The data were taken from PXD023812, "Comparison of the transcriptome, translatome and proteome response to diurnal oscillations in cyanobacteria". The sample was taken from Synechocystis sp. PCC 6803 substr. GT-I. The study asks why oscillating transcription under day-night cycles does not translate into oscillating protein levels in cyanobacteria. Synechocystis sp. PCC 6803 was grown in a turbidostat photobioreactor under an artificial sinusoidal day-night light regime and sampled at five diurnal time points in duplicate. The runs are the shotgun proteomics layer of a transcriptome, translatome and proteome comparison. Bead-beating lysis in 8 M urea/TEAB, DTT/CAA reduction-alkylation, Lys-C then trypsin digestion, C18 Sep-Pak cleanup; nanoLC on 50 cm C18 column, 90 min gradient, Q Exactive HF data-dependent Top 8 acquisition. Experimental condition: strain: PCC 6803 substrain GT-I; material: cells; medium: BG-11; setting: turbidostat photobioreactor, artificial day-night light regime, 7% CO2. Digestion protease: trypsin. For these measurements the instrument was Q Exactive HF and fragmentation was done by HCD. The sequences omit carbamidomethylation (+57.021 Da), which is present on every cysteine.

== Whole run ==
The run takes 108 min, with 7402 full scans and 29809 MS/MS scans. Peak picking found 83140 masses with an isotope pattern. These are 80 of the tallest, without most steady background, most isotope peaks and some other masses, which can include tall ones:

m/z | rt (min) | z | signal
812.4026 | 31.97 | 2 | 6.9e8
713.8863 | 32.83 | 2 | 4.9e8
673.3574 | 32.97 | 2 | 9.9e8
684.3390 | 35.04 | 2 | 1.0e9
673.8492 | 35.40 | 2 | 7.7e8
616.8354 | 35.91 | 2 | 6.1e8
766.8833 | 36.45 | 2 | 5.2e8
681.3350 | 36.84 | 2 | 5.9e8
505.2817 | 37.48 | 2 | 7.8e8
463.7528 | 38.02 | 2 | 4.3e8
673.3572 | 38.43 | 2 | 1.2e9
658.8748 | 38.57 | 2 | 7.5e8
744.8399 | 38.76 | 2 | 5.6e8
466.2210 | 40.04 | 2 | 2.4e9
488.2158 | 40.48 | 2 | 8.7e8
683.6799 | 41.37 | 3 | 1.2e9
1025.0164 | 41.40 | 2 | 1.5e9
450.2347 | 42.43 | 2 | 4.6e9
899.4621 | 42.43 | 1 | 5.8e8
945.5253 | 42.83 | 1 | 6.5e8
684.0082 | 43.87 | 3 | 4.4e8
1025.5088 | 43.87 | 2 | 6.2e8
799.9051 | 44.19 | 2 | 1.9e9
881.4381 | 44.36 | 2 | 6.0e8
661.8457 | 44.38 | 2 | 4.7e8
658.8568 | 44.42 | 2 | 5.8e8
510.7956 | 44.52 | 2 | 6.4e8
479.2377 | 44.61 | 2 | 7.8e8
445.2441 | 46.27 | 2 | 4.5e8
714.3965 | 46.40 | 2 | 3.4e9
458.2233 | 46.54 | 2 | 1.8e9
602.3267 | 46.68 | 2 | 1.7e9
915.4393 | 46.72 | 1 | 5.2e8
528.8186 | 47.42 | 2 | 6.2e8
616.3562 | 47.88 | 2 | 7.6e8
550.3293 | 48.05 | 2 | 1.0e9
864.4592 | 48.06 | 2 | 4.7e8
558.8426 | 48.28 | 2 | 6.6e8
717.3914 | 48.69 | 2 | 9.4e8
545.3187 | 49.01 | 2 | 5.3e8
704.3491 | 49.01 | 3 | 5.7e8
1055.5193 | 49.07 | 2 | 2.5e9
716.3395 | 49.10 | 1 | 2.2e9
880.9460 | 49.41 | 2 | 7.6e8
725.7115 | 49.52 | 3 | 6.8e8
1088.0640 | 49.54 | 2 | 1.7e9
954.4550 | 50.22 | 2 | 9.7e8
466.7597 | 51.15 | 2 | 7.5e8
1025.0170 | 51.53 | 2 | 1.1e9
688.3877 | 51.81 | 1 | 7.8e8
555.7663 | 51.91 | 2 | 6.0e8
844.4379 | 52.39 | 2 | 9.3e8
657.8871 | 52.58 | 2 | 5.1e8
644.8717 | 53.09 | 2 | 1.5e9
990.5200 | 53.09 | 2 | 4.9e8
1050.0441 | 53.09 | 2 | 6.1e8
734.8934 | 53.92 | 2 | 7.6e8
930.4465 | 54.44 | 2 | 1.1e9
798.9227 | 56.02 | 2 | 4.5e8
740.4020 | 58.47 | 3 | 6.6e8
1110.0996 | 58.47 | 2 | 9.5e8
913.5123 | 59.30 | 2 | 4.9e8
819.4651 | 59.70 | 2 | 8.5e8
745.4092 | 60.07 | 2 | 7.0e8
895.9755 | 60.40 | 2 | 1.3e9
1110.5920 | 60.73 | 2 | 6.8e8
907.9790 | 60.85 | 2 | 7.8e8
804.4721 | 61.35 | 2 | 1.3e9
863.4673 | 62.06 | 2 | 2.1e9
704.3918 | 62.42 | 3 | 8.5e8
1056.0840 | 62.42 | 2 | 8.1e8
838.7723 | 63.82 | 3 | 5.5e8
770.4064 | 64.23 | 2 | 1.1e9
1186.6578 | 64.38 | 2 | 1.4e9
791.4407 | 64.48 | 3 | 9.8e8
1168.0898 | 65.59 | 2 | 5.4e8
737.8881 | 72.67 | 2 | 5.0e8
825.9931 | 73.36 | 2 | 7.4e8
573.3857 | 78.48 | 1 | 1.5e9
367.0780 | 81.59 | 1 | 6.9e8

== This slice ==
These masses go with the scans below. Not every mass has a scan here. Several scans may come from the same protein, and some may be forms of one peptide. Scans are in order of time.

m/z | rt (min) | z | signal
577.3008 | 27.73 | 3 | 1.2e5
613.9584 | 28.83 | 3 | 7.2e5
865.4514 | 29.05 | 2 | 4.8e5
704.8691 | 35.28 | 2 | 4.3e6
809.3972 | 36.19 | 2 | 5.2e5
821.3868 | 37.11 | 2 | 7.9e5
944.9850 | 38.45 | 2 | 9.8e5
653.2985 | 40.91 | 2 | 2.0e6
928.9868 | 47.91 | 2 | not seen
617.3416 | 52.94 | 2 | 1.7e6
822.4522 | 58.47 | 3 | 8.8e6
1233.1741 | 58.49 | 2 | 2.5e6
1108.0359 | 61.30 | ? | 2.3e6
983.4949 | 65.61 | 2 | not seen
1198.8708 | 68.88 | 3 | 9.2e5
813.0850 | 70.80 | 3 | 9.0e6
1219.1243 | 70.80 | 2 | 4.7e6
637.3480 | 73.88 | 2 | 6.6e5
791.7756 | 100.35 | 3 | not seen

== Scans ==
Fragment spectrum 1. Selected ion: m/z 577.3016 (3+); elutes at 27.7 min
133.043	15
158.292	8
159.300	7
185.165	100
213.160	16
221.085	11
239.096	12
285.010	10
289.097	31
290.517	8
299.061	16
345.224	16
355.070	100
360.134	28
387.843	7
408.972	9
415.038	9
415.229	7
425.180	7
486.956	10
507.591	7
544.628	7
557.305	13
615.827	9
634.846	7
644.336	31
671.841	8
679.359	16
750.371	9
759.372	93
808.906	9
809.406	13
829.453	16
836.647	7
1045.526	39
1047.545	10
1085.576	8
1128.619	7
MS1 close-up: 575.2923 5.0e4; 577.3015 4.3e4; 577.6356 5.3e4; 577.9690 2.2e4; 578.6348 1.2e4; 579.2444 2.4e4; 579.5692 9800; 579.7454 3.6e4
Peak identities:
- y3 +VAR, 345.22
- y5 +PD, 557.31
- y6 +S, 644.34
- y8 +GK, 829.45
- y8(2+), 415.23
- y10 +SE, 1045.53
- y13(2+) +QAL, 679.36
- y14(2+) +C, 759.37
- y15(2+) +V, 808.91
- b2 +LV, 213.16
- y14-H2O(2+), 750.37
- a2, 185.17
- internal CQ, 289.10
- internal CQA, 360.13
- immonium C(cam), 133.04
- y15(2+) isotope, 809.41
First choice: LVCQALSEGKSPDVAR
Certainty: almost certain, 99%
From: Slr1576 protein (slr1576, P74609)

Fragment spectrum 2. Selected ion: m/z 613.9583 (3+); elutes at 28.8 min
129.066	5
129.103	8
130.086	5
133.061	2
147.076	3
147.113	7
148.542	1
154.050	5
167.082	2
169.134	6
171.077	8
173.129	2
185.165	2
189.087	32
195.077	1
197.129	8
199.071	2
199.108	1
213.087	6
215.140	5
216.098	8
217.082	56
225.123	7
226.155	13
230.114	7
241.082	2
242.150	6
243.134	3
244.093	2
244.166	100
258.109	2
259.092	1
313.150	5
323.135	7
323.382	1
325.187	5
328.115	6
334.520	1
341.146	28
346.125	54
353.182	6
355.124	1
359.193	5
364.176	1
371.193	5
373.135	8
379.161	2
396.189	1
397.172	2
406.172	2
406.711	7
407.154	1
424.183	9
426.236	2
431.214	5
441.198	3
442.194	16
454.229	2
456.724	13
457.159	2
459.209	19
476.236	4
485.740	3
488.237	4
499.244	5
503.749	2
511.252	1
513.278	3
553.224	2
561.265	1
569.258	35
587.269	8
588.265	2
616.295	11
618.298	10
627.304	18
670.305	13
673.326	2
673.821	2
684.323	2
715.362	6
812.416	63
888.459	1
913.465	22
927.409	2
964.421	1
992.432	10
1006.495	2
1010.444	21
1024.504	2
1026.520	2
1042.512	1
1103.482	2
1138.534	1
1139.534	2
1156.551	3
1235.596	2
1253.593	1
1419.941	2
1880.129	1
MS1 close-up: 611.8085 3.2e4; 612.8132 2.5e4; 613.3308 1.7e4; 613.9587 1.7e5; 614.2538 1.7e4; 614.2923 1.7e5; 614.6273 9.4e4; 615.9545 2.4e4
Peak identities:
- y1 +K, 147.11
- y2 +P, 244.17
- y3 +D, 359.19
- y4 +E, 488.24
- y5 +Q, 616.30
- y6 +V, 715.36
- y7 +P, 812.42
- y7(2+), 406.71
- y8 +T, 913.47
- y9 +Q[Deamidated], 1042.51
- y10 +N, 1156.55
- y11 +P, 1253.59
- y11(2+), 627.30
- b2 +SE, 217.08
- b3 +E, 346.13
- b4 +L, 459.21
- b5 +Q, 587.27
- b6 +P, 684.32
- b8 +NQ[Deamidated], 927.41
- y1-H2O, 129.10
- y1-NH3, 130.09
- y2-H2O, 226.16
- y9-H2O, 1024.50
- y10-H2O, 1138.53
- y10-NH3, 1139.53
- y11-H2O, 1235.60
- y11-H2O(2+), 618.30
- b2-H2O, 199.07
- b3-H2O, 328.12
- b4-H2O, 441.20
- b5-H2O, 569.26
- b9-H2O, 1010.44
- a2, 189.09
- a4, 431.21
- internal PV-CO, 169.13
- internal PV, 197.13
- internal TP, 199.11
- internal DP, 213.09
- internal EL-CO, 215.14
- internal NQ[Deamidated]-CO, 216.10
- internal EL-H2O, 225.12
- internal QE-CO, 230.11
- internal EE-H2O, 241.08
- internal LQ, 242.15
- internal EL, 243.13
- internal NQ[Deamidated], 244.09
- internal QE, 258.11
- internal EE, 259.09
- internal PVQ, 325.19
- internal PNQ[Deamidated], 341.15
- internal ELQ-H2O, 353.18
- internal QED-H2O, 355.12
- internal ELQ, 371.19
- internal QED, 373.14
- internal TPVQ, 426.24
- internal PNQ[Deamidated]T, 442.19
- internal PVQE, 454.23
First choice: SEELQPNQ[Deamidated]TPVQEDPK
Certainty: about even, 50%
Alternative assignments: SEELQPN[Deamidated]QTPVQEDPK - about even, 45%
From: High light-inducible protein HliD (hliD, P72932)

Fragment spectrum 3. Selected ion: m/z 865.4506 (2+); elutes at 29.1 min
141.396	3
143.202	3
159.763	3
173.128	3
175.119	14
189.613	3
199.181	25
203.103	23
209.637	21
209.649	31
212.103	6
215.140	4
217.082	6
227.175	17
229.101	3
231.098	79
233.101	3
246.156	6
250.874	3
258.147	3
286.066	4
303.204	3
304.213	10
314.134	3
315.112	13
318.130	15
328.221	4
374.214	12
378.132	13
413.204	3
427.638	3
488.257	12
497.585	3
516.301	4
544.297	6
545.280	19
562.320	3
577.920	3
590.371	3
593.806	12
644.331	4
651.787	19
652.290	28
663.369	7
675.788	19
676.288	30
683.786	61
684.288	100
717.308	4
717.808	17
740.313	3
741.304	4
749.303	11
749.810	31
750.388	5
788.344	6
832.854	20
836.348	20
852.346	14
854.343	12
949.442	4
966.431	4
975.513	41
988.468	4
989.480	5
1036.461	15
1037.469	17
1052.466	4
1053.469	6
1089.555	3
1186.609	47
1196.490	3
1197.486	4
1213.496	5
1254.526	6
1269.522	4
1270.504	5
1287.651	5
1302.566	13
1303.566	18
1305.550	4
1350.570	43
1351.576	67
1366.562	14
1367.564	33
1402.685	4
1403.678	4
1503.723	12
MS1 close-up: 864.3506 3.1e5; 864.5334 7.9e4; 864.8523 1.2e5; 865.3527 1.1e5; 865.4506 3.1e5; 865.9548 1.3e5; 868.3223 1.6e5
Peak identities:
- y5, 562.32
- y6 +T, 663.37
- y7 +S, 750.39
- y9 +PQ, 975.51
- y9(2+), 488.26
- y10 +N, 1089.56
- y10(2+), 545.28
- y11 +P, 1186.61
- y11(2+), 593.81
- y12 +T, 1287.65
- y12(2+), 644.33
- y13 +D, 1402.69
- y14 +T, 1503.72
- b2 +LI, 227.18
- b3 +T, 328.22
- b5 +DT, 544.30
- y2-NH3, 258.15
- a2, 199.18
- a5, 516.30
- y13 isotope, 1403.68
First choice: LITDTPNPQSTSTVQK
Certainty: almost certain, 99%
From: NADH:ubiquinone reductase (non-electrogenic) (ndh, P73739)
Probably co-isolated: TEM[Oxidation]PGCSLCMGNQAR/2 at m/z 864.35, with y1 175.12, b2 231.10, y2 246.16, y3 374.21, b3 378.13, y7 836.35, y9 1036.46, y10 1196.49, y12 1350.57

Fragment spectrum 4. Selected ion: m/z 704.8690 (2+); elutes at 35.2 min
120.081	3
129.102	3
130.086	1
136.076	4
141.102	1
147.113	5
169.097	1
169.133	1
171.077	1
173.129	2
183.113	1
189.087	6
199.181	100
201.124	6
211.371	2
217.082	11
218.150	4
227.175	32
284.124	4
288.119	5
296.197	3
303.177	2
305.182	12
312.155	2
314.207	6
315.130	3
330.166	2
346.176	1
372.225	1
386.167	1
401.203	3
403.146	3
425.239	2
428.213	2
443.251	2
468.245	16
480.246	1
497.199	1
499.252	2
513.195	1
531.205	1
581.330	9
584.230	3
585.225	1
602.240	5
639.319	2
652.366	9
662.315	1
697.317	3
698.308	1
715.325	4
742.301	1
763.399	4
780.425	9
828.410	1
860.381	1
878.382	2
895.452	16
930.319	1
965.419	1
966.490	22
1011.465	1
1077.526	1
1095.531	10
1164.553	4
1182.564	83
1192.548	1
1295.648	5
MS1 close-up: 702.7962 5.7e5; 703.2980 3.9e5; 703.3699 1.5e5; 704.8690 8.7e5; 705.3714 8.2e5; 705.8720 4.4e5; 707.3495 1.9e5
Peak identities:
- y1 +K, 147.11
- y2 +A, 218.15
- y3 +S, 305.18
- y4 +Y, 468.25
- y5 +L, 581.33
- y6 +A, 652.37
- y7 +Q, 780.43
- y8 +D, 895.45
- y9 +A, 966.49
- y10 +E, 1095.53
- y11 +S, 1182.56
- y12 +I, 1295.65
- b2 +II, 227.18
- b3 +S, 314.21
- b4 +E, 443.25
- b8, 828.41
- y1-H2O, 129.10
- y1-NH3, 130.09
- y2-NH3, 201.12
- y7-NH3, 763.40
- y10-H2O, 1077.53
- y11-H2O, 1164.55
- y12-H2O(2+), 639.32
- b3-H2O, 296.20
- b4-H2O, 425.24
- a2, 199.18
- internal SE-CO, 189.09
- internal SE, 217.08
- internal SEA, 288.12
- internal ISE-H2O, 312.16
- internal ADQ, 315.13
- internal ISE, 330.17
- internal ADQA, 386.17
- internal ISEA, 401.20
- internal SEAD, 403.15
- internal DQAL, 428.21
- immonium Y, 136.08
First choice: IISEADQALYSAK
Certainty: almost certain, 99%
From: histidine kinase (sll1673, P72790)

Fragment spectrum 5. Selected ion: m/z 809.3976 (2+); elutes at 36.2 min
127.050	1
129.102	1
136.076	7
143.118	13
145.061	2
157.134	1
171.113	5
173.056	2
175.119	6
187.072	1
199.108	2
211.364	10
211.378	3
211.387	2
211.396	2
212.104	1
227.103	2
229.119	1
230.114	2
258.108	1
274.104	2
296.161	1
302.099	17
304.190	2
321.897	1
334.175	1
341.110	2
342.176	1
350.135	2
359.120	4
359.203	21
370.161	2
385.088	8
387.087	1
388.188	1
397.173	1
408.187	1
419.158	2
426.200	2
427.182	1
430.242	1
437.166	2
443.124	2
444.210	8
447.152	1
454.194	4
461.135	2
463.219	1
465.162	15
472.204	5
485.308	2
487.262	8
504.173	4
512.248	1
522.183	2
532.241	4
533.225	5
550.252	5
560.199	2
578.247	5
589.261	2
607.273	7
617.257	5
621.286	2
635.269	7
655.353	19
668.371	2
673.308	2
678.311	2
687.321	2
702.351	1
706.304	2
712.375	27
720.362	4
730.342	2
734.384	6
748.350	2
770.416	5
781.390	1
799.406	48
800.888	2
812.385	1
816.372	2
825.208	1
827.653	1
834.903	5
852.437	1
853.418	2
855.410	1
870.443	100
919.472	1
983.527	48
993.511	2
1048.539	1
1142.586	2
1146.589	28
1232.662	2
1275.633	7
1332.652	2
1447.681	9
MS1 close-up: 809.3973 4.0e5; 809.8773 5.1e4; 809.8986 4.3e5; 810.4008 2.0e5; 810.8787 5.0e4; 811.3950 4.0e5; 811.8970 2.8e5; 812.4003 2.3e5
Peak identities:
- y1 +R, 175.12
- y3 +PS, 359.20
- y4 +A, 430.24
- y5 +G, 487.26
- y7 +PA, 655.35
- y8 +G, 712.38
- y9 +S, 799.41
- y10 +A, 870.44
- y11 +I, 983.53
- y12 +Y, 1146.59
- y13 +E, 1275.63
- y14 +G, 1332.65
- y15 +N[Deamidated], 1447.68
- b2 +GL, 171.11
- b5 +N[Deamidated]GE, 472.20
- b6 +Y, 635.27
- b7 +I, 748.35
- y3-NH3, 342.18
- y9-H2O, 781.39
- y10-H2O, 852.44
- y10-NH3, 853.42
- b5-H2O, 454.19
- b6-H2O, 617.26
- b7-H2O, 730.34
- a2, 143.12
- a5, 444.21
- a6, 607.27
- precursor-NH3(2+), 800.89
- internal SG-H2O, 127.05
- internal SG, 145.06
- internal N[Deamidated]G, 173.06
- internal GE, 187.07
- internal LN[Deamidated], 229.12
- internal N[Deamidated]GE, 302.10
- internal GEY, 350.14
- internal GEYI, 463.22
- internal N[Deamidated]GEY, 465.16
- immonium Y, 136.08
First choice: GLN[Deamidated]GEYIASGPAGAPSR
Certainty: almost certain, 99%
From: CobN protein (cobN, P73362)

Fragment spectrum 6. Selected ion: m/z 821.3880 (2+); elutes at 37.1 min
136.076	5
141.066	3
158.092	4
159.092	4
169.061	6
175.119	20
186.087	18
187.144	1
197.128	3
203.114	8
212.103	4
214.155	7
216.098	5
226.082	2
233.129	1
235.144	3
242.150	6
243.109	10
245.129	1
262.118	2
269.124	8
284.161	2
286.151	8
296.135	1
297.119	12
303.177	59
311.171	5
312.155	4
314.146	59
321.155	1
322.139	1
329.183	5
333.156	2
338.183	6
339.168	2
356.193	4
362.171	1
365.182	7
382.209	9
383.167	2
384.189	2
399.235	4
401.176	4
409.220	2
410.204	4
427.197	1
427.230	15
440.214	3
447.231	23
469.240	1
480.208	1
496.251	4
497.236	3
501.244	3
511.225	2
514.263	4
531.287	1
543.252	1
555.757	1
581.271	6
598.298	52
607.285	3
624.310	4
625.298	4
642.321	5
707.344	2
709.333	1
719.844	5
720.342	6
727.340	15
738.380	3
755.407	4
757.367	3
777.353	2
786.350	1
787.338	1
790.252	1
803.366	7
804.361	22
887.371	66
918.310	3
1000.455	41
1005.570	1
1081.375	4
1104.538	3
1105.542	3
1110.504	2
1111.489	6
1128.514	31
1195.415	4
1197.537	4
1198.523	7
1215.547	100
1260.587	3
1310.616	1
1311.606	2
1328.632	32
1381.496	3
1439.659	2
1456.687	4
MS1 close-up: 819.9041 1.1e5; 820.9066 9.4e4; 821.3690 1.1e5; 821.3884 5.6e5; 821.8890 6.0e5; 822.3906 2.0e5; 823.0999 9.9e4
Peak identities:
- y1 +R, 175.12
- y2 +Y, 338.18
- y3 +Y, 501.24
- y4 +P, 598.30
- y5 +E, 727.34
- y6 +C, 887.37
- y7 +I, 1000.46
- y8 +Q, 1128.51
- y9 +S, 1215.55
- y10 +L, 1328.63
- y11 +Q, 1456.69
- b2 +AN, 186.09
- b3 +Q, 314.15
- b4 +L, 427.23
- b5 +S, 514.26
- b6 +Q, 642.32
- b7 +I, 755.41
- y2-NH3, 321.16
- y4-NH3, 581.27
- y5-H2O, 709.33
- y8-H2O, 1110.50
- y8-NH3, 1111.49
- y8-H2O(2+), 555.76
- y9-H2O, 1197.54
- y9-NH3, 1198.52
- y10-H2O, 1310.62
- y10-NH3, 1311.61
- y11-NH3, 1439.66
- y11-H2O(2+), 719.84
- y12-NH3(2+), 777.35
- b2-NH3, 169.06
- b3-H2O, 296.14
- b3-NH3, 297.12
- b4-H2O, 409.22
- b4-NH3, 410.20
- b5-H2O, 496.25
- b5-NH3, 497.24
- b6-H2O, 624.31
- b6-NH3, 625.30
- b7-NH3, 738.38
- a2, 158.09
- a3, 286.15
- a4, 399.24
- internal QL-CO, 214.16
- internal SQ, 216.10
- internal QL, 242.15
- internal NQ, 243.11
- internal QLS-H2O, 311.17
- internal QLS, 329.18
- internal NQL, 356.19
- immonium Y, 136.08
- y11-H2O(2+) isotope, 720.34
First choice: ANQLSQICEPYYR
Certainty: almost certain, 99%
From: Sll1174 protein (sll1174, P74190)

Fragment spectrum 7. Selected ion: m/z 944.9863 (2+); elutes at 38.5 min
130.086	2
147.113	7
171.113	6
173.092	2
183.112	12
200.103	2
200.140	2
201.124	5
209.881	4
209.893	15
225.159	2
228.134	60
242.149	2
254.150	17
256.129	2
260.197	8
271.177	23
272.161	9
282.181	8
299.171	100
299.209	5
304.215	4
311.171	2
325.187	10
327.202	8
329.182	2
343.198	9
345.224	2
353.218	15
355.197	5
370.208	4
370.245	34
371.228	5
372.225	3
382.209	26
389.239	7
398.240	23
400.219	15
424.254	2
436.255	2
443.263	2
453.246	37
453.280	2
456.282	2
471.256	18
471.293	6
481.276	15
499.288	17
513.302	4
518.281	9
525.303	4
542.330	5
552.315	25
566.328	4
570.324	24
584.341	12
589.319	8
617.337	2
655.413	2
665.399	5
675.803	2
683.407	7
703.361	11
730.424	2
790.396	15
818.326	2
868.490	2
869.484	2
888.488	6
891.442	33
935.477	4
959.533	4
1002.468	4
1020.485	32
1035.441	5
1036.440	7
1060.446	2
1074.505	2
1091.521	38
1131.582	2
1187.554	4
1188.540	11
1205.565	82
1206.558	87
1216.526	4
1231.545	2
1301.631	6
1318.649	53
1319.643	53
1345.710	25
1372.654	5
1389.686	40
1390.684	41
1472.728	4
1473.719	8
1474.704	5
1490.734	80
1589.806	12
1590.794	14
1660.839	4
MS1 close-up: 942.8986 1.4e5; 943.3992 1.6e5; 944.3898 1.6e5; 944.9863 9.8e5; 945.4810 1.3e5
Peak identities:
- y1 +K, 147.11
- y2 +I, 260.20
- y3 +E, 389.24
- y4 +E, 518.28
- y5 +A, 589.32
- y6 +N, 703.36
- y7 +S, 790.40
- y8 +T, 891.44
- y9 +E, 1020.49
- y10 +A, 1091.52
- y11 +N, 1205.57
- y12 +I, 1318.65
- y13 +A, 1389.69
- y14 +T, 1490.73
- y15 +V, 1589.81
- y16 +A, 1660.84
- b3 +AGV, 228.13
- b4 +A, 299.17
- b5 +V, 398.24
- b6 +T, 499.29
- b7 +A, 570.32
- b8 +I, 683.41
- b10 +NA, 868.49
- y1-NH3, 130.09
- y3-H2O, 371.23
- y9-H2O, 1002.47
- y10-NH3, 1074.51
- y11-H2O, 1187.55
- y11-NH3, 1188.54
- y12-NH3, 1301.63
- y13-NH3, 1372.65
- y14-H2O, 1472.73
- y14-NH3, 1473.72
- b6-H2O, 481.28
- b7-H2O, 552.32
- b8-H2O, 665.40
- a3, 200.14
- a4, 271.18
- a5, 370.25
- a6, 471.29
- a7, 542.33
- a8, 655.41
- precursor-H2O(2+), 935.48
- internal VA, 171.11
- internal TA, 173.09
- internal VT-H2O, 183.11
- internal VT, 201.12
- internal AVT-H2O, 254.15
- internal AVT, 272.16
- internal GVAV, 327.20
- internal AVTA, 343.20
- internal AINA, 370.21
- internal TAIN, 400.22
- y11 isotope, 1206.56
- y12 isotope, 1319.64
- y13 isotope, 1390.68
First choice: AGVAVTAINAETSNAEEIK picked at isotope +1
Certainty: almost certain, 99%
From: Putative diflavin flavoprotein A 3 (dfa3, P74373)

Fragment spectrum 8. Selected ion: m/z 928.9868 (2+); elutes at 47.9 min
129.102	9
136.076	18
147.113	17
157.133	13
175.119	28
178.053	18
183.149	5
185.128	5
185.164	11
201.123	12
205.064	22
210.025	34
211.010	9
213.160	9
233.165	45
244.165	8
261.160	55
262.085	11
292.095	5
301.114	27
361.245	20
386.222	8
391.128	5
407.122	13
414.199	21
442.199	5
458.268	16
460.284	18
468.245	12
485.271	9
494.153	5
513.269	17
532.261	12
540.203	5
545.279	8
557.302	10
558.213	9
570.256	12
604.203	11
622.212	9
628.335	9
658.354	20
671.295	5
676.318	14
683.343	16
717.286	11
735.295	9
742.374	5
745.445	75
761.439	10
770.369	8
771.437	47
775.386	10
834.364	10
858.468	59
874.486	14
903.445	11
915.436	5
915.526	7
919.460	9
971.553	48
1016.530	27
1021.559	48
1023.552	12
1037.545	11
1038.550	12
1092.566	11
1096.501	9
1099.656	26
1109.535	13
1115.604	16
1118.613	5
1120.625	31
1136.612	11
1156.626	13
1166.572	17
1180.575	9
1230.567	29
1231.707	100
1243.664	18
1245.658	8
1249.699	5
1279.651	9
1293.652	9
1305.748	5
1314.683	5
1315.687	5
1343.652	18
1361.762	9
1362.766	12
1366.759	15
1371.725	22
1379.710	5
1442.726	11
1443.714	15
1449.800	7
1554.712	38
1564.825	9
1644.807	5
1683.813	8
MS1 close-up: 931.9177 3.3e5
Peak identities:
- y1 +R, 175.12
- y4 +QQN, 545.28
- y5 +M, 676.32
- y6 +V, 775.39
- y7 +Q, 903.45
- y8 +L, 1016.53
- y9 +V, 1115.60
- y10 +Q, 1243.66
- y11 +A, 1314.68
- y12 +G, 1371.73
- y15 +DSA, 1644.81
- b2 +LV, 213.16
- b8, 742.37
- b5-H2O, 468.25
- a2, 185.16
- y11 isotope, 1315.69
First choice: LVDSAGAQVLQVMQQNR
Certainty: highly likely, 90%
From: GTPase HflX (hflX, P73965)
Probably co-isolated: M[Oxidation]GSDSGALVFEPSTVTIK/2 at m/z 927.96, with y1 147.11, b2 205.06, b3 292.10, y3 361.25, b4 407.12, b5 494.15, b7 622.21, b8 735.30, y7 745.45, b9 834.36, y8 874.49, y9 1021.56, y10 1120.63, y13 1361.76

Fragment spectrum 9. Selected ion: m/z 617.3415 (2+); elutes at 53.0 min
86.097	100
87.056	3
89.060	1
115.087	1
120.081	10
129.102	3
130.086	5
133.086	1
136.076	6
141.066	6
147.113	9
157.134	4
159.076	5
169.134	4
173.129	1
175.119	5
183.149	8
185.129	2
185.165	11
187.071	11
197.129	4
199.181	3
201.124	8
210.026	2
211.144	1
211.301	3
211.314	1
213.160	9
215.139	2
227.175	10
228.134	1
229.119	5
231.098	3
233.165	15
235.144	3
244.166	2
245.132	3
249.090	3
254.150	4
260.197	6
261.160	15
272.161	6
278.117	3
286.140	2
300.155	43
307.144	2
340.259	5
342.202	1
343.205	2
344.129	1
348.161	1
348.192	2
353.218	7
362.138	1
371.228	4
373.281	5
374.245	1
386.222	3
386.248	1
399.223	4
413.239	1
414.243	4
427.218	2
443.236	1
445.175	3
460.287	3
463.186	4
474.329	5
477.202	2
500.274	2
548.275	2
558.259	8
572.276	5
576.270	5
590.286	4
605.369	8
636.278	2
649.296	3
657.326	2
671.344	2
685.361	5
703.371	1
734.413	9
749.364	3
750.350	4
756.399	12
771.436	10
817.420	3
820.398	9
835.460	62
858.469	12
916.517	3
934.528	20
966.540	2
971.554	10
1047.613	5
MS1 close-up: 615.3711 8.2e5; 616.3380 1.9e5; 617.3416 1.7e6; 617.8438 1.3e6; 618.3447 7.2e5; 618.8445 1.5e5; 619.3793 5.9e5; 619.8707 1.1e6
Peak identities:
- y1 +K, 147.11
- y2 +I, 260.20
- y3 +L, 373.28
- y4 +T, 474.33
- y5 +M, 605.37
- y6 +E, 734.41
- y7 +T, 835.46
- y8 +V, 934.53
- y9 +L, 1047.61
- b2 +AD, 187.07
- b3 +L, 300.16
- b4 +V, 399.22
- b5 +T, 500.27
- y1-H2O, 129.10
- y1-NH3, 130.09
- y8-H2O, 916.52
- a2, 159.08
- a3, 272.16
- a4, 371.23
- internal VT-CO, 173.13
- internal LV-CO, 185.17
- internal TL-H2O, 197.13
- internal LI-CO, 199.18
- internal VT, 201.12
- internal LV, 213.16
- internal TL, 215.14
- internal LI, 227.18
- internal DL, 229.12
- internal TE, 231.10
- internal TEM-H2O, 344.13
- internal TEM, 362.14
- internal TEMT, 463.19
- immonium L/I, 86.10
First choice: ADLVTEMTLIK
Certainty: almost certain, 99%
From: Cob(I)alamin adenosyltransferase (cobA, P73874)

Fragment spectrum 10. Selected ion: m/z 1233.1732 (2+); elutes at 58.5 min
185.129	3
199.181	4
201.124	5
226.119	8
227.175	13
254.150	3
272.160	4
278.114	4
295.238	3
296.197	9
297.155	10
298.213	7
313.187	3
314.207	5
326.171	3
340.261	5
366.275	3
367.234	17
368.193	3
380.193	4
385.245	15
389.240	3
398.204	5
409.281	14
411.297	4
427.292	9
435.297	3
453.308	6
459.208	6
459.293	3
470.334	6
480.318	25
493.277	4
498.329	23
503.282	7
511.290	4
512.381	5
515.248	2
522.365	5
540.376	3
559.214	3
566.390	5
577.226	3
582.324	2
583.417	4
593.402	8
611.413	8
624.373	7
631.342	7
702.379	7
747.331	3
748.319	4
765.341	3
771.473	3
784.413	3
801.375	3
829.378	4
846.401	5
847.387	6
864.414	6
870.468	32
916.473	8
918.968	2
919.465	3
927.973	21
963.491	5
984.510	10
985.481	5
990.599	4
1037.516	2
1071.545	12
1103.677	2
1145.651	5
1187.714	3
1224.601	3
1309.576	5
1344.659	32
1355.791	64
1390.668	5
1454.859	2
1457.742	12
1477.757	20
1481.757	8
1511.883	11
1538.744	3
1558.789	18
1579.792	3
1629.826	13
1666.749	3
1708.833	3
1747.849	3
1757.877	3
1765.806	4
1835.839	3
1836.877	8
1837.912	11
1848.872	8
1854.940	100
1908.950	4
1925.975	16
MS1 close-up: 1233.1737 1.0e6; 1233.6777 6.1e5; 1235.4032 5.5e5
Peak identities:
- y3 +LEK, 389.24
- y4 +N, 503.28
- y5 +Q, 631.34
- y6 +A, 702.38
- y8 +PA, 870.47
- y9 +N, 984.51
- y10 +S, 1071.55
- y12 +IC, 1344.66
- y13 +I, 1457.74
- y14 +T, 1558.79
- y15 +A, 1629.83
- y16 +Q, 1757.88
- y17 +P, 1854.94
- y17(2+), 927.97
- y18 +A, 1925.98
- y18(2+), 963.49
- b2 +LL, 227.18
- b3 +L, 340.26
- b4 +S, 427.29
- b5 +L, 540.38
- b6 +A, 611.41
- y17-NH3, 1837.91
- y17-H2O(2+), 918.97
- y17-NH3(2+), 919.47
- y18-NH3, 1908.95
- b4-H2O, 409.28
- b5-H2O, 522.37
- b6-H2O, 593.40
- b10-H2O, 990.60
- b11-H2O, 1103.68
- a2, 199.18
- a5, 512.38
- a6, 583.42
- internal LA, 185.13
- internal LS, 201.12
- internal PQ, 226.12
- internal SLA-H2O, 254.15
- internal SLA, 272.16
- internal LLS-H2O, 296.20
- internal APQ, 297.16
- internal LLS, 314.21
- internal APQA, 368.19
- internal LSLA, 385.25
- internal PQAT, 398.20
- internal PQATI, 511.29
- internal PQATII, 624.37
First choice: LLLSLAPQATIICSNPAAQNLEK
Certainty: almost certain, 99%
From: Putative diflavin flavoprotein A 3 (dfa3, P74373)

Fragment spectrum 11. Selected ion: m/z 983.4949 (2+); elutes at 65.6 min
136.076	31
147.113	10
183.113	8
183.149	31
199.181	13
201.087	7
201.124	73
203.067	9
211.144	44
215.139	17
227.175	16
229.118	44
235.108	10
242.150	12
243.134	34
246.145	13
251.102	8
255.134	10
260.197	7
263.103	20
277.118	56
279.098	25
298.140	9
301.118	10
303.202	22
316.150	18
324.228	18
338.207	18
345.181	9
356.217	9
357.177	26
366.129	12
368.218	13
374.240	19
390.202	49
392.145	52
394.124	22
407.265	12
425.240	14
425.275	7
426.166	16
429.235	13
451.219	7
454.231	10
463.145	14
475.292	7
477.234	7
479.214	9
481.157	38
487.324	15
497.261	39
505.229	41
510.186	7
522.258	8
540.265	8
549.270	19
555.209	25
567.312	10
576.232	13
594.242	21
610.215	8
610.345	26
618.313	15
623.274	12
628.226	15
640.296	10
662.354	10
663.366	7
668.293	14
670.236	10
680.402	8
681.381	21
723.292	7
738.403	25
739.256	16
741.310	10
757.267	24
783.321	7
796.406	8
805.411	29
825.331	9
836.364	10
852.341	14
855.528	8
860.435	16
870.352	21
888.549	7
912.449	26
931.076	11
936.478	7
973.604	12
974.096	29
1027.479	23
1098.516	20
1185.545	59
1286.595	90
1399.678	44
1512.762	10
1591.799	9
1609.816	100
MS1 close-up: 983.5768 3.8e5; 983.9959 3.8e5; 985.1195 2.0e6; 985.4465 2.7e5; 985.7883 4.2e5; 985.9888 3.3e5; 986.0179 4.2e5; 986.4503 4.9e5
Peak identities:
- y1 +K, 147.11
- y2 +L, 260.20
- y4 +CE, 549.27
- y5 +L, 662.35
- y7 +SY, 912.45
- y8 +D, 1027.48
- y9 +A, 1098.52
- y10 +S, 1185.55
- y11 +T, 1286.60
- y12 +L, 1399.68
- y13 +L, 1512.76
- y14 +P, 1609.82
- y14(2+), 805.41
- b2 +DL, 229.12
- b3 +Q, 357.18
- b4 +P, 454.23
- b5 +L, 567.31
- b6 +L, 680.40
- y14-H2O, 1591.80
- y14-H2O(2+), 796.41
- y15-H2O(2+), 860.44
- b6-NH3, 663.37
- a2, 201.12
- internal PLL, 324.23
- internal DSY, 366.13
- internal PLLT, 425.28
- internal DSYL, 479.21
- immonium Y, 136.08
First choice: DLQPLLTSADSYLCELK
Certainty: almost certain, 99%
From: CobN protein (cobN, P73362)

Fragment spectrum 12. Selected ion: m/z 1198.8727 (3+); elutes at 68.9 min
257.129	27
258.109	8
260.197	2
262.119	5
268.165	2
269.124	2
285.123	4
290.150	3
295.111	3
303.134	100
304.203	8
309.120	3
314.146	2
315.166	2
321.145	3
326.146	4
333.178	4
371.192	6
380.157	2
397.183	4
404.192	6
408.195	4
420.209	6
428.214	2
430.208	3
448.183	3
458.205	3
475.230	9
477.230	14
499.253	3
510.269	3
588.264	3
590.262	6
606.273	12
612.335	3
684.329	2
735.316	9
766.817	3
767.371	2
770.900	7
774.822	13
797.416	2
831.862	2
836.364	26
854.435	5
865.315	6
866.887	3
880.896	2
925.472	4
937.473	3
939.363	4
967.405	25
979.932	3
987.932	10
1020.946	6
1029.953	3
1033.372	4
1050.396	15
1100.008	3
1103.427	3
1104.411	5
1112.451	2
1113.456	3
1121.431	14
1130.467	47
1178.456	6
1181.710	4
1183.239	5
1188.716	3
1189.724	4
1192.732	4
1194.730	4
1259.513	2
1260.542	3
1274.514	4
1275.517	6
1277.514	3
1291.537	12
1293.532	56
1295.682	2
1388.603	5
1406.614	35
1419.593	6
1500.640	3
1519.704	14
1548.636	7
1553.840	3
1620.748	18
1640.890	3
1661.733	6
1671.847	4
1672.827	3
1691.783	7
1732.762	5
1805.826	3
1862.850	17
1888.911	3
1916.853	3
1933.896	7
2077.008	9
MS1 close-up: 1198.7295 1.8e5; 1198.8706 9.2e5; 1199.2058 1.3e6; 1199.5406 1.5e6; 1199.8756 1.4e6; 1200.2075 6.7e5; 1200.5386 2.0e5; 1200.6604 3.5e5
Peak identities:
- y3 +EGK, 333.18
- y4 +S, 420.21
- y5 +G, 477.23
- y6 +E, 606.27
- y7 +E, 735.32
- y8 +T, 836.36
- y9 +M, 967.41
- y10 +Y, 1130.47
- y11 +Y, 1293.53
- y12 +L, 1406.61
- y13 +L, 1519.70
- y14 +T, 1620.75
- y15 +A, 1691.78
- y16 +N, 1805.83
- y17 +G, 1862.85
- y18 +A, 1933.90
- b3 +AAF, 290.15
- b4 +N, 404.19
- b5 +A, 475.23
- b6 +D, 590.26
- b8 +CD, 865.32
- b10 +GQ, 1050.40
- b11 +A, 1121.43
- b12 +G, 1178.46
- b13 +L, 1291.54
- b14 +Q, 1419.59
- b15 +E, 1548.64
- b16 +L, 1661.73
- b17 +A, 1732.76
- y3-H2O, 315.17
- y6-H2O, 588.26
- y10-H2O, 1112.45
- y11-H2O, 1275.52
- y12-H2O, 1388.60
- y18-NH3, 1916.85
- b5-NH3, 458.21
- b10-NH3, 1033.37
- b11-H2O, 1103.43
- b11-NH3, 1104.41
- b13-NH3, 1274.51
- internal QE, 258.11
- internal FN, 262.12
- internal YM, 295.11
- internal GQAG, 314.15
- internal LQE, 371.19
- internal GLQE, 428.21
- internal FNAD, 448.18
First choice: AAFNADCDGQAGLQELAGNATLLYYMTEEGSEGK
Certainty: almost certain, 99%
From: 1,4-dihydroxy-2-naphthoyl-CoA synthase (menB, P73495)

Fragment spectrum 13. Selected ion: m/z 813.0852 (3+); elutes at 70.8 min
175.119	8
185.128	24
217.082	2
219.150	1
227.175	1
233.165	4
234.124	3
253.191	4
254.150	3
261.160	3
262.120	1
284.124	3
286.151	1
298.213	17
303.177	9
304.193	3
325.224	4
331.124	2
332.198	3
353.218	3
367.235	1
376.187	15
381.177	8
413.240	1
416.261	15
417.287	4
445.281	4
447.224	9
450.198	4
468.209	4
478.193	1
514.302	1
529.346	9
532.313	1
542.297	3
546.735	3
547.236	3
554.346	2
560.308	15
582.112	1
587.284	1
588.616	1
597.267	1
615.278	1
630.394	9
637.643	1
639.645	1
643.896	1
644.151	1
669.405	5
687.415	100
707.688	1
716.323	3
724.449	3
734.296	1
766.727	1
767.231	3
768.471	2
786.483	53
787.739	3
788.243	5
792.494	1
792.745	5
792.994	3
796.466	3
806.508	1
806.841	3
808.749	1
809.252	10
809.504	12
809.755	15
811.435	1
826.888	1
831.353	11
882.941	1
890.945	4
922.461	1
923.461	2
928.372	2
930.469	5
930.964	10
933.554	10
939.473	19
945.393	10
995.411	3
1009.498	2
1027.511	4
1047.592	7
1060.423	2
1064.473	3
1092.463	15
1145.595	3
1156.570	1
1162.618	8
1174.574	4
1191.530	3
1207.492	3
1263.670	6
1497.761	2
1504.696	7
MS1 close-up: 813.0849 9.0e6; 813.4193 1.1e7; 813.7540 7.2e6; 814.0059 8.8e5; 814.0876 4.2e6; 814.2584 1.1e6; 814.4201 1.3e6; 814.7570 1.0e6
Peak identities:
- y1 +R, 175.12
- y2 +Q, 303.18
- y3 +I, 416.26
- y4 +L, 529.35
- y5 +T, 630.39
- y6 +G, 687.42
- y7 +V, 786.48
- y8 +F, 933.55
- y9 +N, 1047.59
- y10 +D, 1162.62
- y11 +T, 1263.67
- y13 +SF, 1497.76
- y16(2+) +PGE, 890.95
- y17(2+) +P, 939.47
- b2 +IA, 185.13
- b3 +L, 298.21
- b4 +F, 445.28
- b5 +D, 560.31
- b8 +PPG, 811.44
- b10 +ES, 1027.51
- b11 +F, 1174.57
- b14 +TDN, 1504.70
- y2-NH3, 286.15
- y6-H2O, 669.41
- y7-H2O, 768.47
- y10-NH3, 1145.60
- y17-H2O(2+), 930.47
- y17-NH3(2+), 930.96
- b5-H2O, 542.30
- b9-H2O, 922.46
- b10-H2O, 1009.50
- b11-H2O, 1156.57
- a4, 417.29
- a5, 532.31
- internal ES, 217.08
- internal LI, 227.18
- internal LF-CO, 233.17
- internal NF-CO, 234.12
- internal LF, 261.16
- internal NF, 262.12
- internal PGE, 284.12
- internal TDN, 331.12
- internal ALF, 332.20
- internal LFD, 376.19
- internal PPGE, 381.18
- internal ALFD, 447.22
- internal PPGES, 468.21
- internal FTDN, 478.19
- internal PPGESF, 615.28
First choice: IALFDPPGESFTDNFVGTLIQR
Certainty: almost certain, 99%
From: Putative diflavin flavoprotein A 3 (dfa3, P74373)

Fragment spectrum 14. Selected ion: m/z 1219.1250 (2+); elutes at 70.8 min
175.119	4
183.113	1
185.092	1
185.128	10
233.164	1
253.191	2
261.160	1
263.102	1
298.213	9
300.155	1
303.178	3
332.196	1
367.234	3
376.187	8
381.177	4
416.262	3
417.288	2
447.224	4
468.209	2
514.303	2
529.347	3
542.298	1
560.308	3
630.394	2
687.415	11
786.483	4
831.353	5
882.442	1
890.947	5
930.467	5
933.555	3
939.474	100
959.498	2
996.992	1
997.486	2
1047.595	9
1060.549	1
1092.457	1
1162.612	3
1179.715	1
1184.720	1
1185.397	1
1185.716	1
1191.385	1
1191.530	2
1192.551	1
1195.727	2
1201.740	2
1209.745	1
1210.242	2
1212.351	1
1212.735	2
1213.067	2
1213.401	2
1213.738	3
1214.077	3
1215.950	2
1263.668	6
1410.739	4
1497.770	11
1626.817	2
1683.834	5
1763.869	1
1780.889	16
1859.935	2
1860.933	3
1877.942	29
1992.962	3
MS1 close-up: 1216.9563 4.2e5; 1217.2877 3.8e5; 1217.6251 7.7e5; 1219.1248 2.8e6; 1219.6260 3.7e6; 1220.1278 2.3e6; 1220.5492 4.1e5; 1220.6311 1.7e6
The same neutral mass as scan 13, in a different charge state and at about the same time. Shared peaks include that scan's y7, y8, y9, y10, y11, y13, y16(2+) and y17(2+).
Peak identities:
- y1 +R, 175.12
- y2 +Q, 303.18
- y3 +I, 416.26
- y4 +L, 529.35
- y5 +T, 630.39
- y6 +G, 687.42
- y7 +V, 786.48
- y8 +F, 933.56
- y9 +N, 1047.60
- y10 +D, 1162.61
- y11 +T, 1263.67
- y12 +F, 1410.74
- y13 +S, 1497.77
- y14 +E, 1626.82
- y15 +G, 1683.83
- y16 +P, 1780.89
- y16(2+), 890.95
- y17 +P, 1877.94
- y17(2+), 939.47
- y18 +D, 1992.96
- y18(2+), 996.99
- b2 +IA, 185.13
- b3 +L, 298.21
- b5 +FD, 560.31
- y16-NH3, 1763.87
- y16-NH3(2+), 882.44
- y17-H2O, 1859.94
- y17-H2O(2+), 930.47
- b5-H2O, 542.30
- internal LF-CO, 233.16
- internal LF, 261.16
- internal FD, 263.10
- internal ALF, 332.20
- internal LFD, 376.19
- internal PPGE, 381.18
- internal ALFD, 447.22
- internal PPGES, 468.21
- y18(2+) isotope, 997.49
- y17-H2O isotope, 1860.93
First choice: IALFDPPGESFTDNFVGTLIQR
Certainty: almost certain, 99%
From: Putative diflavin flavoprotein A 3 (dfa3, P74373)

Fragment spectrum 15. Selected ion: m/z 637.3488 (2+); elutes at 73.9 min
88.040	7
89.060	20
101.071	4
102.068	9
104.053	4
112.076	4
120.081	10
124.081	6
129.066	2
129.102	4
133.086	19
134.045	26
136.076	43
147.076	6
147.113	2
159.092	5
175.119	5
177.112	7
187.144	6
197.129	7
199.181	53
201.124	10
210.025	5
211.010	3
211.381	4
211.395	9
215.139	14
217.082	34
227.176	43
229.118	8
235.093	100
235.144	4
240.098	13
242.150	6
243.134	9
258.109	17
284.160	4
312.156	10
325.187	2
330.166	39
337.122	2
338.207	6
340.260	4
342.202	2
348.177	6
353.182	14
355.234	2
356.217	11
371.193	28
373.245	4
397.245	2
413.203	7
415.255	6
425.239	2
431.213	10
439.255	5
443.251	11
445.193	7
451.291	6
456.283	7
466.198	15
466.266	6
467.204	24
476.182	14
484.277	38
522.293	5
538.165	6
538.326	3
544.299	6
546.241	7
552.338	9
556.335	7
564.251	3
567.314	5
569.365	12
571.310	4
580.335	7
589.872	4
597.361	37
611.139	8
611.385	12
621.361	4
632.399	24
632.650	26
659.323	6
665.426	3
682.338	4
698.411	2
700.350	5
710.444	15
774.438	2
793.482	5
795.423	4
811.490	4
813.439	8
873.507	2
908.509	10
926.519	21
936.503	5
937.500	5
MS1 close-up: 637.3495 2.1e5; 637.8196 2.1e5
Peak identities:
- y1 +D, 134.05
- y2 +T, 235.09
- y3 +L, 348.18
- y5 +TD, 564.25
- b2 +LL, 227.18
- b3 +E, 356.22
- b4 +Q, 484.28
- b5 +I, 597.36
- b6 +L, 710.44
- b7 +T, 811.49
- b8 +D, 926.52
- y2-H2O, 217.08
- y3-H2O, 330.17
- y4-H2O, 445.19
- y5-H2O, 546.24
- y6-H2O, 659.32
- b3-H2O, 338.21
- b4-H2O, 466.27
- b5-NH3, 580.34
- b7-H2O, 793.48
- b8-H2O, 908.51
- a2, 199.18
- a4, 456.28
- a5, 569.37
- internal LT-CO, 187.14
- internal LT-H2O, 197.13
- internal DL-CO, 201.12
- internal LT, 215.14
- internal DL, 229.12
- internal EQ-H2O, 240.10
- internal QI, 242.15
- internal LE, 243.13
- internal EQ, 258.11
- internal LEQ-H2O, 353.18
- internal QIL, 355.23
- internal LEQ, 371.19
- internal TDLT, 431.21
- internal ILTD, 443.25
- immonium D, 88.04
- immonium Q, 101.07
First choice: LLEQILTDLTD
Certainty: almost certain, 99%
From: GTPase HflX (hflX, P73965)

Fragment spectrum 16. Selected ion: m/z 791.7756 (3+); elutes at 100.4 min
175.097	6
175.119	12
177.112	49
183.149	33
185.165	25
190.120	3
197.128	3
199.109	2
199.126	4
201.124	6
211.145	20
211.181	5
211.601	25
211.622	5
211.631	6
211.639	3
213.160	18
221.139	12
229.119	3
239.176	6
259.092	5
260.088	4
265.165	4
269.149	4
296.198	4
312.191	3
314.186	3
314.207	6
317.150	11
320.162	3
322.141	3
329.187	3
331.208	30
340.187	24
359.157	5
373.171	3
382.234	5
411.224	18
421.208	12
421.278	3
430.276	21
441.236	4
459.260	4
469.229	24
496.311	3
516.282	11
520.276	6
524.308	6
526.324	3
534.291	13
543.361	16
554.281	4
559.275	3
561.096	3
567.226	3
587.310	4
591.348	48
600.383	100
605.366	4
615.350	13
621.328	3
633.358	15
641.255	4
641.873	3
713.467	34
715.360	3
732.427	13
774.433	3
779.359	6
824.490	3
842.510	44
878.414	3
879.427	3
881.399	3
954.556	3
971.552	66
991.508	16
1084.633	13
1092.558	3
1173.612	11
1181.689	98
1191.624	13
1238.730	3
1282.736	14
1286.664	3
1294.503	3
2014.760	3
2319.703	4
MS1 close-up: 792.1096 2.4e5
Peak identities: no ion series assigned
First choice: unidentified
A peptide near this m/z would explain some peaks: LVTYGVVSGDVTPIEEIGLVGVR/3 at m/z 791.44, with y1 175.12, b2 213.16, b3 314.21, y3 331.21, y4 430.28, b5 534.29, y5 543.36, y6 600.38, b6 633.36, y7 713.47, b7 732.43, y8 842.51, y9 971.55, b10 991.51, y10 1084.63, y11 1181.69, b12 1191.62, y12 1282.74

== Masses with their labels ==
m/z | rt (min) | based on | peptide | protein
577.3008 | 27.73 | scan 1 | LVCQALSEGKSPDVAR | Slr1576 protein (P74609)
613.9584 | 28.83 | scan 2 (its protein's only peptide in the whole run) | SEELQPNQ[Deamidated]TPVQEDPK (site uncertain) | hliD (rests on one peptide)
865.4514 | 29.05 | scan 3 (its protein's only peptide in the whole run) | LITDTPNPQSTSTVQK | ndh (rests on one peptide)
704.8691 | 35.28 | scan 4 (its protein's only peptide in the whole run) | IISEADQALYSAK | histidine kinase (P72790) (rests on one peptide)
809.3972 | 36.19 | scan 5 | GLN[Deamidated]GEYIASGPAGAPSR | cobN
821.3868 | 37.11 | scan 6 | ANQLSQICEPYYR | Sll1174 protein (P74190)
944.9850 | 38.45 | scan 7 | AGVAVTAINAETSNAEEIK picked at isotope +1 | dfa3
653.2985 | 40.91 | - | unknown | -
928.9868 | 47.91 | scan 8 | LVDSAGAQVLQVMQQNR | hflX
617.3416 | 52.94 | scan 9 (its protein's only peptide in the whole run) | ADLVTEMTLIK | cobA (rests on one peptide)
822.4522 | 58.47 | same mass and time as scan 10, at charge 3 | LLLSLAPQATIICSNPAAQNLEK | dfa3
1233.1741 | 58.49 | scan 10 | LLLSLAPQATIICSNPAAQNLEK | dfa3
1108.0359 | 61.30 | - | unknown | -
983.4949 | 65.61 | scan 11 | DLQPLLTSADSYLCELK | cobN
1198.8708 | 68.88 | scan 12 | AAFNADCDGQAGLQELAGNATLLYYMTEEGSEGK | menB
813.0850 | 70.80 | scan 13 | IALFDPPGESFTDNFVGTLIQR | dfa3
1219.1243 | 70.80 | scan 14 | IALFDPPGESFTDNFVGTLIQR | dfa3
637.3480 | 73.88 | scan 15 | LLEQILTDLTD | hflX
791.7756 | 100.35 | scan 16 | unknown | -

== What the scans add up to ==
- Scans 5 and 11: 2 peptides of CobN protein (cobN, P73362). These scans cover residues 485-501 and 657-673 of its 1092 residues.
- Scans 7, 10, 13 and 14: 3 peptides of Putative diflavin flavoprotein A 3 (dfa3, P74373). These scans cover residues 74-95, 119-141 and 308-326 of its 597 residues.
- Scans 8 and 15: 2 peptides of GTPase HflX (hflX, P73965). These scans cover residues 197-213 and 524-534 of its 534 residues.